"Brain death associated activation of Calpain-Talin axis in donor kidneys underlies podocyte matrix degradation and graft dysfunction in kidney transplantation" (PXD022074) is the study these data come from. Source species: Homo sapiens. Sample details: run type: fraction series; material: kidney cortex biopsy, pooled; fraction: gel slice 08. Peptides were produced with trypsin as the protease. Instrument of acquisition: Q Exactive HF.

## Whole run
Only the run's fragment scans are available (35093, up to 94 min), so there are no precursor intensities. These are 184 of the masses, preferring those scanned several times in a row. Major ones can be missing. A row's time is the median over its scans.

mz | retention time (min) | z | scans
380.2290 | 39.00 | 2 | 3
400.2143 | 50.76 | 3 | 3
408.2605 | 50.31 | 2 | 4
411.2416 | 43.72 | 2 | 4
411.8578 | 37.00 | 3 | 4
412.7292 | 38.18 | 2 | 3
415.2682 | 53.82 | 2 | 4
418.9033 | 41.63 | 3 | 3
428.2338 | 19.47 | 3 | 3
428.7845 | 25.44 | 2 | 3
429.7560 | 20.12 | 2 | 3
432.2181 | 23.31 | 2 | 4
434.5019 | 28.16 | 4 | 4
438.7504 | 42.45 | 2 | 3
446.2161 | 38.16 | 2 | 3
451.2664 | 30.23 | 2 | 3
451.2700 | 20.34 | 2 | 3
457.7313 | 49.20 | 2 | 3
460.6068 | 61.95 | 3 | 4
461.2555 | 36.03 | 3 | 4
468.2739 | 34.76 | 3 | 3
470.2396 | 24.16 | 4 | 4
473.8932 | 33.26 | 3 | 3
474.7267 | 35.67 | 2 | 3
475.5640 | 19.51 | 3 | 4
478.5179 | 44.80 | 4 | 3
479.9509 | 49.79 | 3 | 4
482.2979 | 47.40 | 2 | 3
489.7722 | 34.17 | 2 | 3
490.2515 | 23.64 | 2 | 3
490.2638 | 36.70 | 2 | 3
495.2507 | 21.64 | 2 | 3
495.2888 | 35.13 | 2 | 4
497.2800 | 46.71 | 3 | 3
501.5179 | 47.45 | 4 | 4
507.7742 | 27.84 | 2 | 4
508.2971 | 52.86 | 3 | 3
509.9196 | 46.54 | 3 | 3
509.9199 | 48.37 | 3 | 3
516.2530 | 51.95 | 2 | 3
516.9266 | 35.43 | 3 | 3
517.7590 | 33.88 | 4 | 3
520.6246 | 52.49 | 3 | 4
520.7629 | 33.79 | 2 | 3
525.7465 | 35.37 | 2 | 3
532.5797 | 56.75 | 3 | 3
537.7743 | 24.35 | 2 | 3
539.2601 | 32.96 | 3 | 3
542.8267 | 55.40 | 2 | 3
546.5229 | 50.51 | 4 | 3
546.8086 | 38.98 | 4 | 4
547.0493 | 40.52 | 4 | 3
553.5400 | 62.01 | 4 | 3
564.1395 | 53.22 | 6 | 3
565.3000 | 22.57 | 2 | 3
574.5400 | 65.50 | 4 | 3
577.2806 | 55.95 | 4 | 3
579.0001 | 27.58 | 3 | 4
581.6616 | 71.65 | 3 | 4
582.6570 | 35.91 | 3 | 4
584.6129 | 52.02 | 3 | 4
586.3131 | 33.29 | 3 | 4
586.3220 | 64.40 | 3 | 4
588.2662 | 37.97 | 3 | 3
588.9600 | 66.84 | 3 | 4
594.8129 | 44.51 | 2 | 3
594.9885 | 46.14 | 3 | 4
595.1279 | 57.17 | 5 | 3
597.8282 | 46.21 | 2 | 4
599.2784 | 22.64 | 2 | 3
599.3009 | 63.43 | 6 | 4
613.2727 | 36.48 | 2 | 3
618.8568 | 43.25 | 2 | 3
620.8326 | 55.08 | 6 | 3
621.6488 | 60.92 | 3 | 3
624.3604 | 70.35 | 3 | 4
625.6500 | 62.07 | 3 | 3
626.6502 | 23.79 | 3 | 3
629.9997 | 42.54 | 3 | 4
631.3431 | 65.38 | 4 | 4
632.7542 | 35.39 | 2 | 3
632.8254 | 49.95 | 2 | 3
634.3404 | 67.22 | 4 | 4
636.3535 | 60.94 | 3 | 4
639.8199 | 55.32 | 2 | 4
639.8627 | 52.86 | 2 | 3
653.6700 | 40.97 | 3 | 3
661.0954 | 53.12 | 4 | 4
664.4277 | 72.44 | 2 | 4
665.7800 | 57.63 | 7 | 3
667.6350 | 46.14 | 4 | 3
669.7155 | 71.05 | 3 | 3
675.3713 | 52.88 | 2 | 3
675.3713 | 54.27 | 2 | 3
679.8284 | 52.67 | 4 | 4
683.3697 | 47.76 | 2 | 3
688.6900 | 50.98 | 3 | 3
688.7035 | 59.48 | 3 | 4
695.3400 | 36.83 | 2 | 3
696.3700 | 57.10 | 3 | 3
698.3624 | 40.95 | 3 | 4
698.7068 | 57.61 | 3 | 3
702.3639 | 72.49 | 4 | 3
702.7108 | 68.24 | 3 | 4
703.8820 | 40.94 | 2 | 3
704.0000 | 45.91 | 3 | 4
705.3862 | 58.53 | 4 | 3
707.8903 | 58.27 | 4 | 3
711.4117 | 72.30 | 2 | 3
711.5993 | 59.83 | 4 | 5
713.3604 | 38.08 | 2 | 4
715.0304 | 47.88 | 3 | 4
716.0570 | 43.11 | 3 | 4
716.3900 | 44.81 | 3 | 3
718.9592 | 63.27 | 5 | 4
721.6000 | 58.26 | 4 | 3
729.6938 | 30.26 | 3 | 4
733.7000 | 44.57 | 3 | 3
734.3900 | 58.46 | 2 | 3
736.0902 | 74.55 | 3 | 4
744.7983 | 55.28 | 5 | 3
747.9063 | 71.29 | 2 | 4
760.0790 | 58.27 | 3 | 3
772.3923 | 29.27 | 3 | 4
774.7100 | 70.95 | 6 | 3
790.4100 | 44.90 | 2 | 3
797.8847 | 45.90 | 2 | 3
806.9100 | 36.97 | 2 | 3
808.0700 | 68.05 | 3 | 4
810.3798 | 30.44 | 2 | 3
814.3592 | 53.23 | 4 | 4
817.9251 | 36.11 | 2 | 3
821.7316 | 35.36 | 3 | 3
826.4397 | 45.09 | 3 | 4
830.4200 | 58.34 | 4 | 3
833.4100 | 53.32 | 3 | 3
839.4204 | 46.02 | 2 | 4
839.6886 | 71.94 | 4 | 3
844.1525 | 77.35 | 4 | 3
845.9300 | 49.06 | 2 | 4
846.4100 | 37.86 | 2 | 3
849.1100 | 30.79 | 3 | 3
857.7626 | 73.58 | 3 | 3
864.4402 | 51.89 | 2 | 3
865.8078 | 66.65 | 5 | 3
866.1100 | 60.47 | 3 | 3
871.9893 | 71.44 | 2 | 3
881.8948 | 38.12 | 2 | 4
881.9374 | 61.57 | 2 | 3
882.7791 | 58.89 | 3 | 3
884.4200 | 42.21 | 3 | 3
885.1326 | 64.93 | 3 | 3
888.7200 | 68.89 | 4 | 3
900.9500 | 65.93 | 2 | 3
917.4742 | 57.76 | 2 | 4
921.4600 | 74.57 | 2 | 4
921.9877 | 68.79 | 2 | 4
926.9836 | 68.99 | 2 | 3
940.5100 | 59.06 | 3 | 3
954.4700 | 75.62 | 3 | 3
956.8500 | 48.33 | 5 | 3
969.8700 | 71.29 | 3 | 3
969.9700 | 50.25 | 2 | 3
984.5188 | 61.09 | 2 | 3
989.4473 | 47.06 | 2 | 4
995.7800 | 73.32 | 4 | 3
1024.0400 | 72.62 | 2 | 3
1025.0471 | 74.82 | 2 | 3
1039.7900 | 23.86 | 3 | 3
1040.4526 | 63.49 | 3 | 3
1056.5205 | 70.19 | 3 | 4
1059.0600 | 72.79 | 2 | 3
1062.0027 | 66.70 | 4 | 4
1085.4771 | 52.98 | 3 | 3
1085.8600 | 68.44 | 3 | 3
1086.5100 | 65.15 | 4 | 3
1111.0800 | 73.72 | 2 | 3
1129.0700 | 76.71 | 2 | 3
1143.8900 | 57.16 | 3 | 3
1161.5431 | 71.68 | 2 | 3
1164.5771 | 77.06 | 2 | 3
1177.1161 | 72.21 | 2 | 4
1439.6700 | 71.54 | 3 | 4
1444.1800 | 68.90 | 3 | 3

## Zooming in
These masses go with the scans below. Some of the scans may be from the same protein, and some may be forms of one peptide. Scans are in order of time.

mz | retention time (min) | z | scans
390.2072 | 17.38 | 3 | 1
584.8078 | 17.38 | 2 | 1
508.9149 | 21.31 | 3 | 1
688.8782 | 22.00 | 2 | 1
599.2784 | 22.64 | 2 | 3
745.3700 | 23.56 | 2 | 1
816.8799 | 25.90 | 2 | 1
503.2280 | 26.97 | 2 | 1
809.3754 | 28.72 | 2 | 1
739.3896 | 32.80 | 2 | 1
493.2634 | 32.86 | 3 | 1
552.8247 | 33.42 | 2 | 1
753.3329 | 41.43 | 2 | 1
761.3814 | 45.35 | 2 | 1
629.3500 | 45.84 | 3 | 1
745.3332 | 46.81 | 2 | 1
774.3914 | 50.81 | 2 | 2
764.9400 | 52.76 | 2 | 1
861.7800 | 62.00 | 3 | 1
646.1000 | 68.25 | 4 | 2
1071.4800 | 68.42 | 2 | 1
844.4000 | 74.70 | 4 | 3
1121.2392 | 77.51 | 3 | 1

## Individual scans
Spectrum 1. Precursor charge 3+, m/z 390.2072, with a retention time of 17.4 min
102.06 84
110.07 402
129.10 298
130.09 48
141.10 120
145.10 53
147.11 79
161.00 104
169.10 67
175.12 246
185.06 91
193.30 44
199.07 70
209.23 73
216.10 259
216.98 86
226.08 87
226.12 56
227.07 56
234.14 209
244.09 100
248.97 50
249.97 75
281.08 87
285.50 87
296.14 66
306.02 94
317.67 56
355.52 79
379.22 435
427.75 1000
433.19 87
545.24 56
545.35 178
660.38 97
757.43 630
Fragment ions:
175.12: y1 +R
545.35: y4 +NKK
660.38: y5 +D
757.43: y6 +P
379.22: y6^2
427.75: y7^2 +P
285.50: y7^3
244.09: b2 +NE
226.08: b2-18
227.07: b2-17
216.10: a2
141.10: int(AP-28)
169.10: int(AP)
102.06: immonium E
Candidate sequences:
* NEAPPDNKKR	confident
Protein: Choline transporter-like protein 4 (SLC44A4, Q53GD3)

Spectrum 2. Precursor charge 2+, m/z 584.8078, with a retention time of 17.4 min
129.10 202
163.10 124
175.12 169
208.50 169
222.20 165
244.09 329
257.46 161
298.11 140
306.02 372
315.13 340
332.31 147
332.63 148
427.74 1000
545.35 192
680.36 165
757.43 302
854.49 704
Same neutral mass as scan 1, at another charge and at about the same time. Recurring here: that scan's b2, y1, y4, y6 and y7^2.
Fragment ions:
175.12: y1 +R
545.35: y4 +NKK
757.43: y6 +PD
854.49: y7 +P
427.74: y7^2
244.09: b2 +NE
315.13: b3 +A
298.11: b3-17
Candidate sequences:
* NEAPPDNKKR	confident
Protein: Choline transporter-like protein 4 (SLC44A4, Q53GD3)

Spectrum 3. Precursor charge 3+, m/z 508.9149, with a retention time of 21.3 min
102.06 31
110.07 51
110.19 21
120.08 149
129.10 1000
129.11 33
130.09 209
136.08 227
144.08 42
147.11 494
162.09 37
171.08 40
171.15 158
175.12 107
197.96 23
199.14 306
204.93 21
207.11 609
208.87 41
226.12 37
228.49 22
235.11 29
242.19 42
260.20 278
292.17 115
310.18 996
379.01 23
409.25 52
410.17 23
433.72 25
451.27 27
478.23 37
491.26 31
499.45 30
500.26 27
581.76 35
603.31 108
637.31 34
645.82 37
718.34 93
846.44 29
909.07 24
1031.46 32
Fragment ions:
147.11: y1 +K
260.20: y2 +L
603.31: y6
718.34: y7 +D
846.44: y8 +K
581.76: y11^2 +DSN
645.82: y12^2 +K
235.11: b2 +SF
478.23: b4 +KD
129.10: y1-18
130.09: y1-17
242.19: y2-18
637.31: y12-17^2
207.11: a2
120.08: immonium F
Candidate sequences:
* SFKDSNKDGNGDLK	confident
Protein: Amino acid transporter heavy chain SLC3A1 (SLC3A1, Q07837)

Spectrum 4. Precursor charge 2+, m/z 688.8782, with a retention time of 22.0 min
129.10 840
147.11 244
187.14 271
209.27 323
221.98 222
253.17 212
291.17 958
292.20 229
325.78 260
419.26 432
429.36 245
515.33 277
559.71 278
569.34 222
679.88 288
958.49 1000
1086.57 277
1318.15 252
Fragment ions:
147.11: y1 +K
291.17: y3 +GS
419.26: y4 +K
958.49: b9
129.10: y1-18
253.17: b2-17
Candidate sequences:
* IRLSTNSADKGSK	probable
Protein: Amino acid transporter heavy chain SLC3A1 (SLC3A1, Q07837)

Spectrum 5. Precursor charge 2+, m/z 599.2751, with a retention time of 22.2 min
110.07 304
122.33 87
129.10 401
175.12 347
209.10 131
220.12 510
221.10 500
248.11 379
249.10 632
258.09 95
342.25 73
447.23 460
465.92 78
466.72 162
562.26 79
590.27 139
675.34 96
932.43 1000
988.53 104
Fragment ions:
175.12: y1 +R
447.23: y5
562.26: y6 +D
675.34: y7 +L
932.43: y9 +PC(+57.02)
466.72: y9^2
248.11: b2-18
249.10: b2-17
590.27: prec-18^2
258.09: int(PC(+57.02))
110.07: immonium H
Candidate sequences:
* QHPC(+57.02)LDGSAGR	confident
Protein: Sodium- and chloride-dependent betaine transporter (SLC6A12, P48065)

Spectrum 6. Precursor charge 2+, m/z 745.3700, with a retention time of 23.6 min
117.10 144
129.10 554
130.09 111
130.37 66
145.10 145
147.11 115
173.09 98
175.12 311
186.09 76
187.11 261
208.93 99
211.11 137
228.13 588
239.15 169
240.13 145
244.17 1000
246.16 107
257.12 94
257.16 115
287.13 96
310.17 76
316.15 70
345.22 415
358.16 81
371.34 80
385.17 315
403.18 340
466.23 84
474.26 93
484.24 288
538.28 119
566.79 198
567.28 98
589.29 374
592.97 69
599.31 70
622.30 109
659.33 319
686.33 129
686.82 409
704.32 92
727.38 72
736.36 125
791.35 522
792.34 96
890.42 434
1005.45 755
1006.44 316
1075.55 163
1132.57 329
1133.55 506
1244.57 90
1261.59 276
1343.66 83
Fragment ions:
175.12: y1 +R
246.16: y2 +A
345.22: y3 +V
589.29: y5 +ED
704.32: y6 +D
791.35: y7 +S
890.42: y8 +V
1005.45: y9 +D
1133.55: y10 +K
567.28: y10^2
1261.59: y11 +Q
228.13: b2 +VQ
599.31: b5 +QKD
622.30: b11^2
1244.57: y11-17
686.33: y12-18^2
686.82: y12-17^2
211.11: b2-17
736.36: prec-17^2
187.11: int(VS)
257.16: int(QK)
Candidate sequences:
* VQQKDVSDEDVAR isolated at M+1	confident
Protein: Vacuolar protein sorting-associated protein 16 homolog (VPS16, Q9H269)

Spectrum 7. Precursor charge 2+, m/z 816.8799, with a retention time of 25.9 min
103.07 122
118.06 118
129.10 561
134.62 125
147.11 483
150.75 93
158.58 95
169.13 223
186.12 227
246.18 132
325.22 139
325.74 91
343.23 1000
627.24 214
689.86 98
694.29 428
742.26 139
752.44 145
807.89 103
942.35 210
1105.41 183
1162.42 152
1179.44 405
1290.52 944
Fragment ions:
147.11: y1 +K
246.18: y2 +V
343.23: y3 +P
627.24: b5
742.26: b6 +D
942.35: b8 +EA
1105.41: b9 +Y
1162.42: b10 +G
1290.52: b11 +K
694.29: b12^2 +P
129.10: y1-18
325.22: y3-18
186.12: int(GK)
Candidate sequences:
* (-17.03)-QRDEDDEAYGKPVK	confident
Protein: Choline transporter-like protein 4 (SLC44A4, Q53GD3)

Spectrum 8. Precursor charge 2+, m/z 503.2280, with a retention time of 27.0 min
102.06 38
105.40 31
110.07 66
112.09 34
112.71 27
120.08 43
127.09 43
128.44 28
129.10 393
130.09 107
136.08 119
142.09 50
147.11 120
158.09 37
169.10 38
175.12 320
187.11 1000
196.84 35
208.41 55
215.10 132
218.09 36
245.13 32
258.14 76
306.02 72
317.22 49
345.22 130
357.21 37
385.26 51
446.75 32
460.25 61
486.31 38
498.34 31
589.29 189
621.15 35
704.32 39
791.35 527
Fragment ions:
175.12: y1 +R
345.22: y3 +VA
460.25: y4 +D
589.29: y5 +E
704.32: y6 +D
791.35: y7 +S
215.10: b2 +DV
158.09: y1-17
187.11: a2
102.06: immonium E
112.09: immonium R-17
Candidate sequences:
* DVSDEDVAR	confident
Protein: Vacuolar protein sorting-associated protein 16 homolog (VPS16, Q9H269)

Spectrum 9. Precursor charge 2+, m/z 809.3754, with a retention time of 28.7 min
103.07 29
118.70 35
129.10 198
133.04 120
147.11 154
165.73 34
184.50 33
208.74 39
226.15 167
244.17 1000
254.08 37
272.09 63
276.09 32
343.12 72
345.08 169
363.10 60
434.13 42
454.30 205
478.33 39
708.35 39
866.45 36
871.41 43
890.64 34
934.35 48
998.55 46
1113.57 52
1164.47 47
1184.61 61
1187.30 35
Fragment ions:
147.11: y1 +K
244.17: y2 +P
454.30: y4 +PL
998.55: y9
1113.57: y10 +D
1184.61: y11 +A
708.35: y13^2 +C(+57.02)A
363.10: b3 +N(+0.98)SC(+57.02)
434.13: b4 +A
934.35: b9
129.10: y1-18
226.15: y2-18
345.08: b3-18
133.04: immonium C(cam)
Candidate sequences:
* N(+0.98)SC(+57.02)AADDKATEPLPK	confident
Protein: Glycine amidinotransferase, mitochondrial (GATM, P50440)

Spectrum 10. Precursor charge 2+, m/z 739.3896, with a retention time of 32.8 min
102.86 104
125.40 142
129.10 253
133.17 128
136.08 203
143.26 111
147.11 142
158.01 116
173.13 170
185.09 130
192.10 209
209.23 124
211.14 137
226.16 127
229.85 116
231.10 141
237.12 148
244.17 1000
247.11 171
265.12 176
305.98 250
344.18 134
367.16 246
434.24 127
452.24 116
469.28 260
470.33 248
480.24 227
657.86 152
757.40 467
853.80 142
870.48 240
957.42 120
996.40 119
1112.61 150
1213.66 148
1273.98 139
Fragment ions:
147.11: y1 +K
244.17: y2 +P
469.28: y4 +PQ
757.40: y6 +KC(+57.02)
870.48: y7 +I
1112.61: y9 +EI
1213.66: y10 +T
657.86: y11^2 +T
265.12: b2 +YT
129.10: y1-18
226.16: y2-18
452.24: y4-17
247.11: b2-18
237.12: a2
231.10: int(TE)
344.18: int(TEI)
136.08: immonium Y
Candidate sequences:
* YTTEIIKC(+57.02)PQPK	confident
Protein: Complement C1r subcomponent (C1R, P00736)

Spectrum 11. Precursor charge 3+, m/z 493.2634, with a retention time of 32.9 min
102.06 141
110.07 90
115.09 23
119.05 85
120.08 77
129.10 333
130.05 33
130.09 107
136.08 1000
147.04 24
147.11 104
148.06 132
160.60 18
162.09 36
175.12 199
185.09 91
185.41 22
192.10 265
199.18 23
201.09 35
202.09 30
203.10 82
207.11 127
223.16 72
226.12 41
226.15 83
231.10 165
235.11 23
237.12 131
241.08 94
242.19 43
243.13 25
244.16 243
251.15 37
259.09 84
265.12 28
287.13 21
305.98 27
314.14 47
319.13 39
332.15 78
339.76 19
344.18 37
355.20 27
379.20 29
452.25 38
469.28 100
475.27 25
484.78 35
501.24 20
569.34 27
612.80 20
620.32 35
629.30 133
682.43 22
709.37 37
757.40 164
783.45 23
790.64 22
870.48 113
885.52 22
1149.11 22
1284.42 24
Same neutral mass as scan 10, in a different charge state and at about the same time. Recurring here: scan 10's b2, y1, y2, y4, y6 and y7.
Fragment ions:
147.11: y1 +K
244.16: y2 +P
469.28: y4 +PQ
629.30: y5 +C(+57.02)
757.40: y6 +K
379.20: y6^2
870.48: y7 +I
265.12: b2 +YT
129.10: y1-18
130.09: y1-17
226.15: y2-18
355.20: y3-17
452.25: y4-17
237.12: a2
185.09: int(TT-18)
203.10: int(TT)
226.12: int(PQ)
231.10: int(TE)
242.19: int(IK)
243.13: int(EI)
314.14: int(TTE-18)
332.15: int(TTE)
344.18: int(TEI)
102.06: immonium E
136.08: immonium Y
Candidate sequences:
* YTTEIIKC(+57.02)PQPK	confident
Protein: Complement C1r subcomponent (C1R, P00736)

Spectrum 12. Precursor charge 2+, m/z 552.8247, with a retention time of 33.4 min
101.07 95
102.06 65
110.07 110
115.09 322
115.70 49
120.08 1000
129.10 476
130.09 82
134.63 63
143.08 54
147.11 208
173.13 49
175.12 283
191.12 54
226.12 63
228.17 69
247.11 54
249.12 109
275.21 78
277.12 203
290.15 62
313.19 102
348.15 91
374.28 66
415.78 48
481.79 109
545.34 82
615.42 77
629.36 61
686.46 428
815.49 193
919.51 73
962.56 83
Fragment ions:
147.11: y1 +K
275.21: y2 +K
374.28: y3 +V
615.42: y5 +LQ
686.46: y6 +A
815.49: y7 +E
962.56: y8 +F
481.79: y8^2
143.08: b2 +AA
290.15: b3 +F
129.10: y1-18
130.09: y1-17
115.09: a2
228.17: int(VK)
249.12: int(FE-28)
277.12: int(FE)
313.19: int(ALQ)
348.15: int(AFE)
101.07: immonium Q
102.06: immonium E
120.08: immonium F
Candidate sequences:
* AAFEALQVKK	confident
Protein: E3 ubiquitin-protein ligase LRSAM1 (LRSAM1, Q6UWE0)

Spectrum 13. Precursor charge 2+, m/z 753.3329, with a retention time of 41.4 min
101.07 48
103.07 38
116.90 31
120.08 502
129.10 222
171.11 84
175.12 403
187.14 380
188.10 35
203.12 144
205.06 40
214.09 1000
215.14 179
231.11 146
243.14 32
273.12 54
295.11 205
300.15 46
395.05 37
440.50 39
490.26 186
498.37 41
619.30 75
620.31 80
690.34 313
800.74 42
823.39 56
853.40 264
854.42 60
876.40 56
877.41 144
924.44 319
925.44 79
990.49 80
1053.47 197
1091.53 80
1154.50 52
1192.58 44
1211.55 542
Fragment ions:
175.12: y1 +R
490.26: y4 +SID
619.30: y5 +E
690.34: y6 +A
853.40: y7 +Y
924.44: y8 +A
1053.47: y9 +E
1211.55: y11 +GT
295.11: b2 +FM(+15.99)
273.12: y2-17
231.11: b2-64
205.06: int(M(+15.99)G)
120.08: immonium F
Candidate sequences:
* FM(+15.99)GTEAYAESIDR	confident
Protein: Amino acid transporter heavy chain SLC3A1 (SLC3A1, Q07837)

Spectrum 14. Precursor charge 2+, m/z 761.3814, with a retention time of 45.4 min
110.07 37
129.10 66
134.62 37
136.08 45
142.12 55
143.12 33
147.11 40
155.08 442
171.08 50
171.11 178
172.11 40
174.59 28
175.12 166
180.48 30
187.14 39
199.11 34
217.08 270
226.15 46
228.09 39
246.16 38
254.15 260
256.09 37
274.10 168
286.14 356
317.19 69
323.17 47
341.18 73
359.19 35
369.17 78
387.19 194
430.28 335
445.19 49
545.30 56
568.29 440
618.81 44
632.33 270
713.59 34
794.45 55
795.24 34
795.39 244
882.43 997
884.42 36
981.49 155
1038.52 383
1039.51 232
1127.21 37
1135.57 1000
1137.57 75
Fragment ions:
175.12: y1 +R
246.16: y2 +A
317.19: y3 +A
430.28: y4 +I
545.30: y5 +D
632.33: y6 +S
795.39: y7 +Y
882.43: y8 +S
981.49: y9 +V
1038.52: y10 +G
1135.57: y11 +P
568.29: y11^2
618.81: y12^2 +T
171.11: b2 +LG
286.14: b3 +D
387.19: b4 +T
369.17: b4-18
143.12: a2
359.19: a4
155.08: int(PG)
199.11: int(TP)
217.08: int(DT)
254.15: int(PGV)
274.10: int(GDT)
341.18: int(PGVS)
136.08: immonium Y
Candidate sequences:
* LGDTPGVSYSDIAAR	confident
Protein: Vacuolar protein sorting-associated protein 16 homolog (VPS16, Q9H269)

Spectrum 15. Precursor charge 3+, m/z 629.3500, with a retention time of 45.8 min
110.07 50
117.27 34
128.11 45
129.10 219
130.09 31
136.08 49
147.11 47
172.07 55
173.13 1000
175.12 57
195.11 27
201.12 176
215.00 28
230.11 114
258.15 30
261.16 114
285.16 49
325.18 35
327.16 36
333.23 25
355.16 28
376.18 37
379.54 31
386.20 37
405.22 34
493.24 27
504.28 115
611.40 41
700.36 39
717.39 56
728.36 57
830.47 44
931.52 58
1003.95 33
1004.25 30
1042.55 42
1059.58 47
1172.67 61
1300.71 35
Fragment ions:
147.11: y1 +K
261.16: y2 +N
376.18: y3 +D
504.28: y4 +K
717.39: y6 +NV
830.47: y7 +L
931.52: y8 +T
1059.58: y9 +Q
1172.67: y10 +L
1300.71: y11 +Q
201.12: b2 +SI
258.15: b3 +G
129.10: y1-18
130.09: y1-17
700.36: y6-17
1042.55: y9-17
355.16: b4-17
173.13: a2
172.07: int(GN)
230.11: int(TQ)
285.16: int(IGN)
Candidate sequences:
* SIGNLTQLQTLNVKDNK	confident
Protein: E3 ubiquitin-protein ligase LRSAM1 (LRSAM1, Q6UWE0)

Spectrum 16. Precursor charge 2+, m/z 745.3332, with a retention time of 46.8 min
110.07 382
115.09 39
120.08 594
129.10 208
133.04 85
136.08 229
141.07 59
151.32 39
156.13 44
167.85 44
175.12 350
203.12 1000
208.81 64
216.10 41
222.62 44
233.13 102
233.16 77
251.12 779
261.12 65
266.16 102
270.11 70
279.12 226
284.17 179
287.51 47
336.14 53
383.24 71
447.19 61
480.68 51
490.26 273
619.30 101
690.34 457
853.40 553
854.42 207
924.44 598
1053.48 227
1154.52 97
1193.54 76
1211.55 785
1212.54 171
Against scan 13, this peptide measures about 16.00 Da lighter. The peaks in common include scan 13's y1, y4, y5, y6, y7, y8, y9 and y11. Shifted by that mass: scan 13's b2 to 279.12.
Fragment ions:
175.12: y1 +R
490.26: y4 +SID
619.30: y5 +E
690.34: y6 +A
853.40: y7 +Y
924.44: y8 +A
1053.48: y9 +E
1154.52: y10 +T
1211.55: y11 +G
279.12: b2 +FM
336.14: b3 +G
1193.54: y11-18
251.12: a2
120.08: immonium F
136.08: immonium Y
Candidate sequences:
* FMGTEAYAESIDR	confident
Protein: Amino acid transporter heavy chain SLC3A1 (SLC3A1, Q07837)

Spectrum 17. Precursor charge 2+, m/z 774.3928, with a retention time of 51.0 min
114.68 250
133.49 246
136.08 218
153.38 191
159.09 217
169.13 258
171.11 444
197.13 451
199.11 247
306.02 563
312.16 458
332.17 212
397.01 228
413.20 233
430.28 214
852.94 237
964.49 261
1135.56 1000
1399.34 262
Fragment ions:
430.28: y4
1135.56: y11
197.13: b2 +(+26.02)-LG
312.16: b3 +D
413.20: b4 +T
964.49: y9-17
169.13: a2
171.11: int(TP-28)
199.11: int(TP)
136.08: immonium Y
Candidate sequences:
* (+26.02)-LGDTPGVSYSDIAAR	possible
Protein: Vacuolar protein sorting-associated protein 16 homolog (VPS16, Q9H269), if the peptide is right

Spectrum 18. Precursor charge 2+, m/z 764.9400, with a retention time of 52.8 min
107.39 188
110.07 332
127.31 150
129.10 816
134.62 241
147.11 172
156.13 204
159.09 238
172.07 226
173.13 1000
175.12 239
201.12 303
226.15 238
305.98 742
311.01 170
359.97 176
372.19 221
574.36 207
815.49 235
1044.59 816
Against scan 15, the neutral mass is about 357.16 Da lighter. Shared peaks include scan 15's b2 and y1. Shifted by that mass: that scan's y8 to 574.36 (y5 here), y10 to 815.49 (y7 here).
Fragment ions:
147.11: y1 +K
574.36: y5
815.49: y7 +LQ
1044.59: y9 +TQ
201.12: b2 +SI
372.19: b4 +GN
129.10: y1-18
173.13: a2
172.07: int(GN)
Candidate sequences:
* SIGNLTQLQTLNVK	probable
Protein: E3 ubiquitin-protein ligase LRSAM1 (LRSAM1, Q6UWE0)

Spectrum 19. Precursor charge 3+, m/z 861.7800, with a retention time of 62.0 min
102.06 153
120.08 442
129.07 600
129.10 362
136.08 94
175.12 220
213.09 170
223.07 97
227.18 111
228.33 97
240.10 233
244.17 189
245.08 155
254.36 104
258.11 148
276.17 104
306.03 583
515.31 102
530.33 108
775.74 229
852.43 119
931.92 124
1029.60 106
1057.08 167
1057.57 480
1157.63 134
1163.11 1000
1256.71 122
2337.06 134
Fragment ions:
175.12: y1 +R
530.33: y4 +EIL
1029.60: y8
515.31: y8^2
1157.63: y9 +Q
1256.71: y10 +V
1057.08: y17^2
1163.11: y19^2 +PD
775.74: y19^3
258.11: b2 +EQ
240.10: b2-18
102.06: a1
213.09: int(PD)
227.18: int(IL)
120.08: immonium F
Candidate sequences:
* EQPDLNFRNPDVQEEIKEILR isolated at M+1	probable
Protein: Amino acid transporter heavy chain SLC3A1 (SLC3A1, Q07837)

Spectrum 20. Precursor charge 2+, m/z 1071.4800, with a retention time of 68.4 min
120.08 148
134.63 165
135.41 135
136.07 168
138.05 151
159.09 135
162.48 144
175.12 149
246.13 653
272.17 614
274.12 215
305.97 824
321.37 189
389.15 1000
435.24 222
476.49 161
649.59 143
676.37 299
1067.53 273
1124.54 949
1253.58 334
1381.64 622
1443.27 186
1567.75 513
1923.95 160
Fragment ions:
175.12: y1 +R
272.17: y2 +P
435.24: y3 +Y
676.37: y5 +QI
1067.53: y8 +PMY
1124.54: y9 +G
1253.58: y10 +E
1381.64: y11 +Q
1567.75: y12 +W
274.12: b2 +C(+57.02)L
389.15: b3 +D
246.13: a2
136.07: immonium Y
159.09: immonium W
Candidate sequences:
* C(+57.02)LDWWQEGPMYQIYPR	confident
Protein: Amino acid transporter heavy chain SLC3A1 (SLC3A1, Q07837)

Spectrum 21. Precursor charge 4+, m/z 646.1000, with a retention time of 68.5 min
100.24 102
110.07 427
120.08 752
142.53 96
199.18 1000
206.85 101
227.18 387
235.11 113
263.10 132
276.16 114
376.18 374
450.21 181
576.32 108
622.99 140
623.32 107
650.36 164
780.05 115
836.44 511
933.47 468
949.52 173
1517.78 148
Fragment ions:
650.36: y5
836.44: y6 +W
949.52: y7 +I
1517.78: y12
933.47: y15^2 +PNH
227.18: b2 +LI
199.18: a2
235.11: int(DF-28)
263.10: int(DF)
376.18: int(IDF)
450.21: int(PNHT)
110.07: immonium H
120.08: immonium F
Candidate sequences:
* LIIDFIPNHTSDKHIWFQLSR isolated at M+1	probable
Protein: Amino acid transporter heavy chain SLC3A1 (SLC3A1, Q07837)

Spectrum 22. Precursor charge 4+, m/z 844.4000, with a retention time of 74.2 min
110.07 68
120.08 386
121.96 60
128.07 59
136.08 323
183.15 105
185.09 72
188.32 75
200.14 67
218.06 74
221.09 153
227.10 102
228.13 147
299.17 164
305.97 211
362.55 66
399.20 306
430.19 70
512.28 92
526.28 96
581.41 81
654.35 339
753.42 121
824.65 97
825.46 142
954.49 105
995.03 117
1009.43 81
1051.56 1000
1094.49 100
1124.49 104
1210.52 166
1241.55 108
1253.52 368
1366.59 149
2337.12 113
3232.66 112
Fragment ions:
399.20: y3 +HDK
512.28: y4 +I
654.35: y6 +AA
753.42: y7 +V
221.09: b2 +YG
1210.52: b10
110.07: immonium H
120.08: immonium F
136.08: immonium Y
Candidate sequences:
* YGVEDFREVDPIFGTM(+15.99)EDFENLVAAIHDK isolated at M+2	possible
* YGVEDFREVDPIFGTM(+15.99)EDFEN(+0.98)LVAAIHDK isolated at M+1	unlikely
* YGVEDFREVDP(+15.99)IFGTMEDFENLVAAIHDK isolated at M+2	unlikely
Protein: Amino acid transporter heavy chain SLC3A1 (SLC3A1, Q07837), if the peptide is right

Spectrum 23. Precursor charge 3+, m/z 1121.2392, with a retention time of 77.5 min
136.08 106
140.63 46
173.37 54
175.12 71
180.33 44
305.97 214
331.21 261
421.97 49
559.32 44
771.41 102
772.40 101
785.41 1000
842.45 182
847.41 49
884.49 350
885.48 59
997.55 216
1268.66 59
Fragment ions:
175.12: y1 +R
331.21: y3 +GV
559.32: y5 +LD
785.41: y7 +PE
884.49: y8 +V
997.55: y9 +L
771.41: b7
842.45: b8 +A
1268.66: b12
772.40: b14^2 +QF
136.08: immonium Y
Candidate sequences:
* RLMVVGDAPESIQFVLDEDSYLVPELDGVR	probable
Protein: Vacuolar protein sorting-associated protein 16 homolog (VPS16, Q9H269)

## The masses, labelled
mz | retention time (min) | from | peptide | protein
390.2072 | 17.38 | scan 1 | NEAPPDNKKR | SLC44A4
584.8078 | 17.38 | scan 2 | NEAPPDNKKR | SLC44A4
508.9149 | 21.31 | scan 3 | SFKDSNKDGNGDLK | SLC3A1
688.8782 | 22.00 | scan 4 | IRLSTNSADKGSK | SLC3A1
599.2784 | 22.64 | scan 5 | QHPC(+57.02)LDGSAGR | SLC6A12
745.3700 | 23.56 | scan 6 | VQQKDVSDEDVAR isolated at M+1 | VPS16
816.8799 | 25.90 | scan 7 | (-17.03)-QRDEDDEAYGKPVK | SLC44A4
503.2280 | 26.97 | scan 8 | DVSDEDVAR | VPS16
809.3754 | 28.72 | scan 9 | N(+0.98)SC(+57.02)AADDKATEPLPK | GATM
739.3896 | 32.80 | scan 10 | YTTEIIKC(+57.02)PQPK | C1R
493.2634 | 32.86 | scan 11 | YTTEIIKC(+57.02)PQPK | C1R
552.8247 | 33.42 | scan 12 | AAFEALQVKK | LRSAM1
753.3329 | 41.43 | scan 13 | FM(+15.99)GTEAYAESIDR | SLC3A1
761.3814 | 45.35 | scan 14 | LGDTPGVSYSDIAAR | VPS16
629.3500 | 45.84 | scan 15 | SIGNLTQLQTLNVKDNK | LRSAM1
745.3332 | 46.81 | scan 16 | FMGTEAYAESIDR | SLC3A1
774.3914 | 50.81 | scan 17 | (+26.02)-LGDTPGVSYSDIAAR (only a guess) | VPS16, if the peptide is right
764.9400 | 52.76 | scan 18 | SIGNLTQLQTLNVK | LRSAM1
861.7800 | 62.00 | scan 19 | EQPDLNFRNPDVQEEIKEILR isolated at M+1 | SLC3A1
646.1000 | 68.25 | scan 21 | LIIDFIPNHTSDKHIWFQLSR isolated at M+1 | SLC3A1
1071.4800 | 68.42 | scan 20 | C(+57.02)LDWWQEGPMYQIYPR | SLC3A1
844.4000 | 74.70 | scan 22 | YGVEDFREVDPIFGTM(+15.99)EDFENLVAAIHDK isolated at M+2 (only a guess) | SLC3A1, if the peptide is right
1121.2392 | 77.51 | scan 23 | RLMVVGDAPESIQFVLDEDSYLVPELDGVR | VPS16

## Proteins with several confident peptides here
- Scans 1, 2 and 7: 2 peptides of Choline transporter-like protein 4 (SLC44A4, Q53GD3). These scans cover residues 5-18 and 699-708 of its 710 residues.
- Scans 3, 4, 13, 16, 19, 20 and 21: 6 peptides of Amino acid transporter heavy chain SLC3A1 (SLC3A1, Q07837). These scans cover residues 114-143, 207-227, 281-301, 380-392 and 620-632 of its 685 residues. Scan 22 may belong here too.
- Scans 6, 8, 14 and 23: 4 peptides of Vacuolar protein sorting-associated protein 16 homolog (VPS16, Q9H269). These scans cover residues 288-317, 493-505 and 511-525 of its 839 residues. Scan 17 may belong here too.
- Scans 12, 15 and 18: 3 peptides of E3 ubiquitin-protein ligase LRSAM1 (LRSAM1, Q6UWE0). These scans cover residues 122-138 and 455-464 of its 723 residues.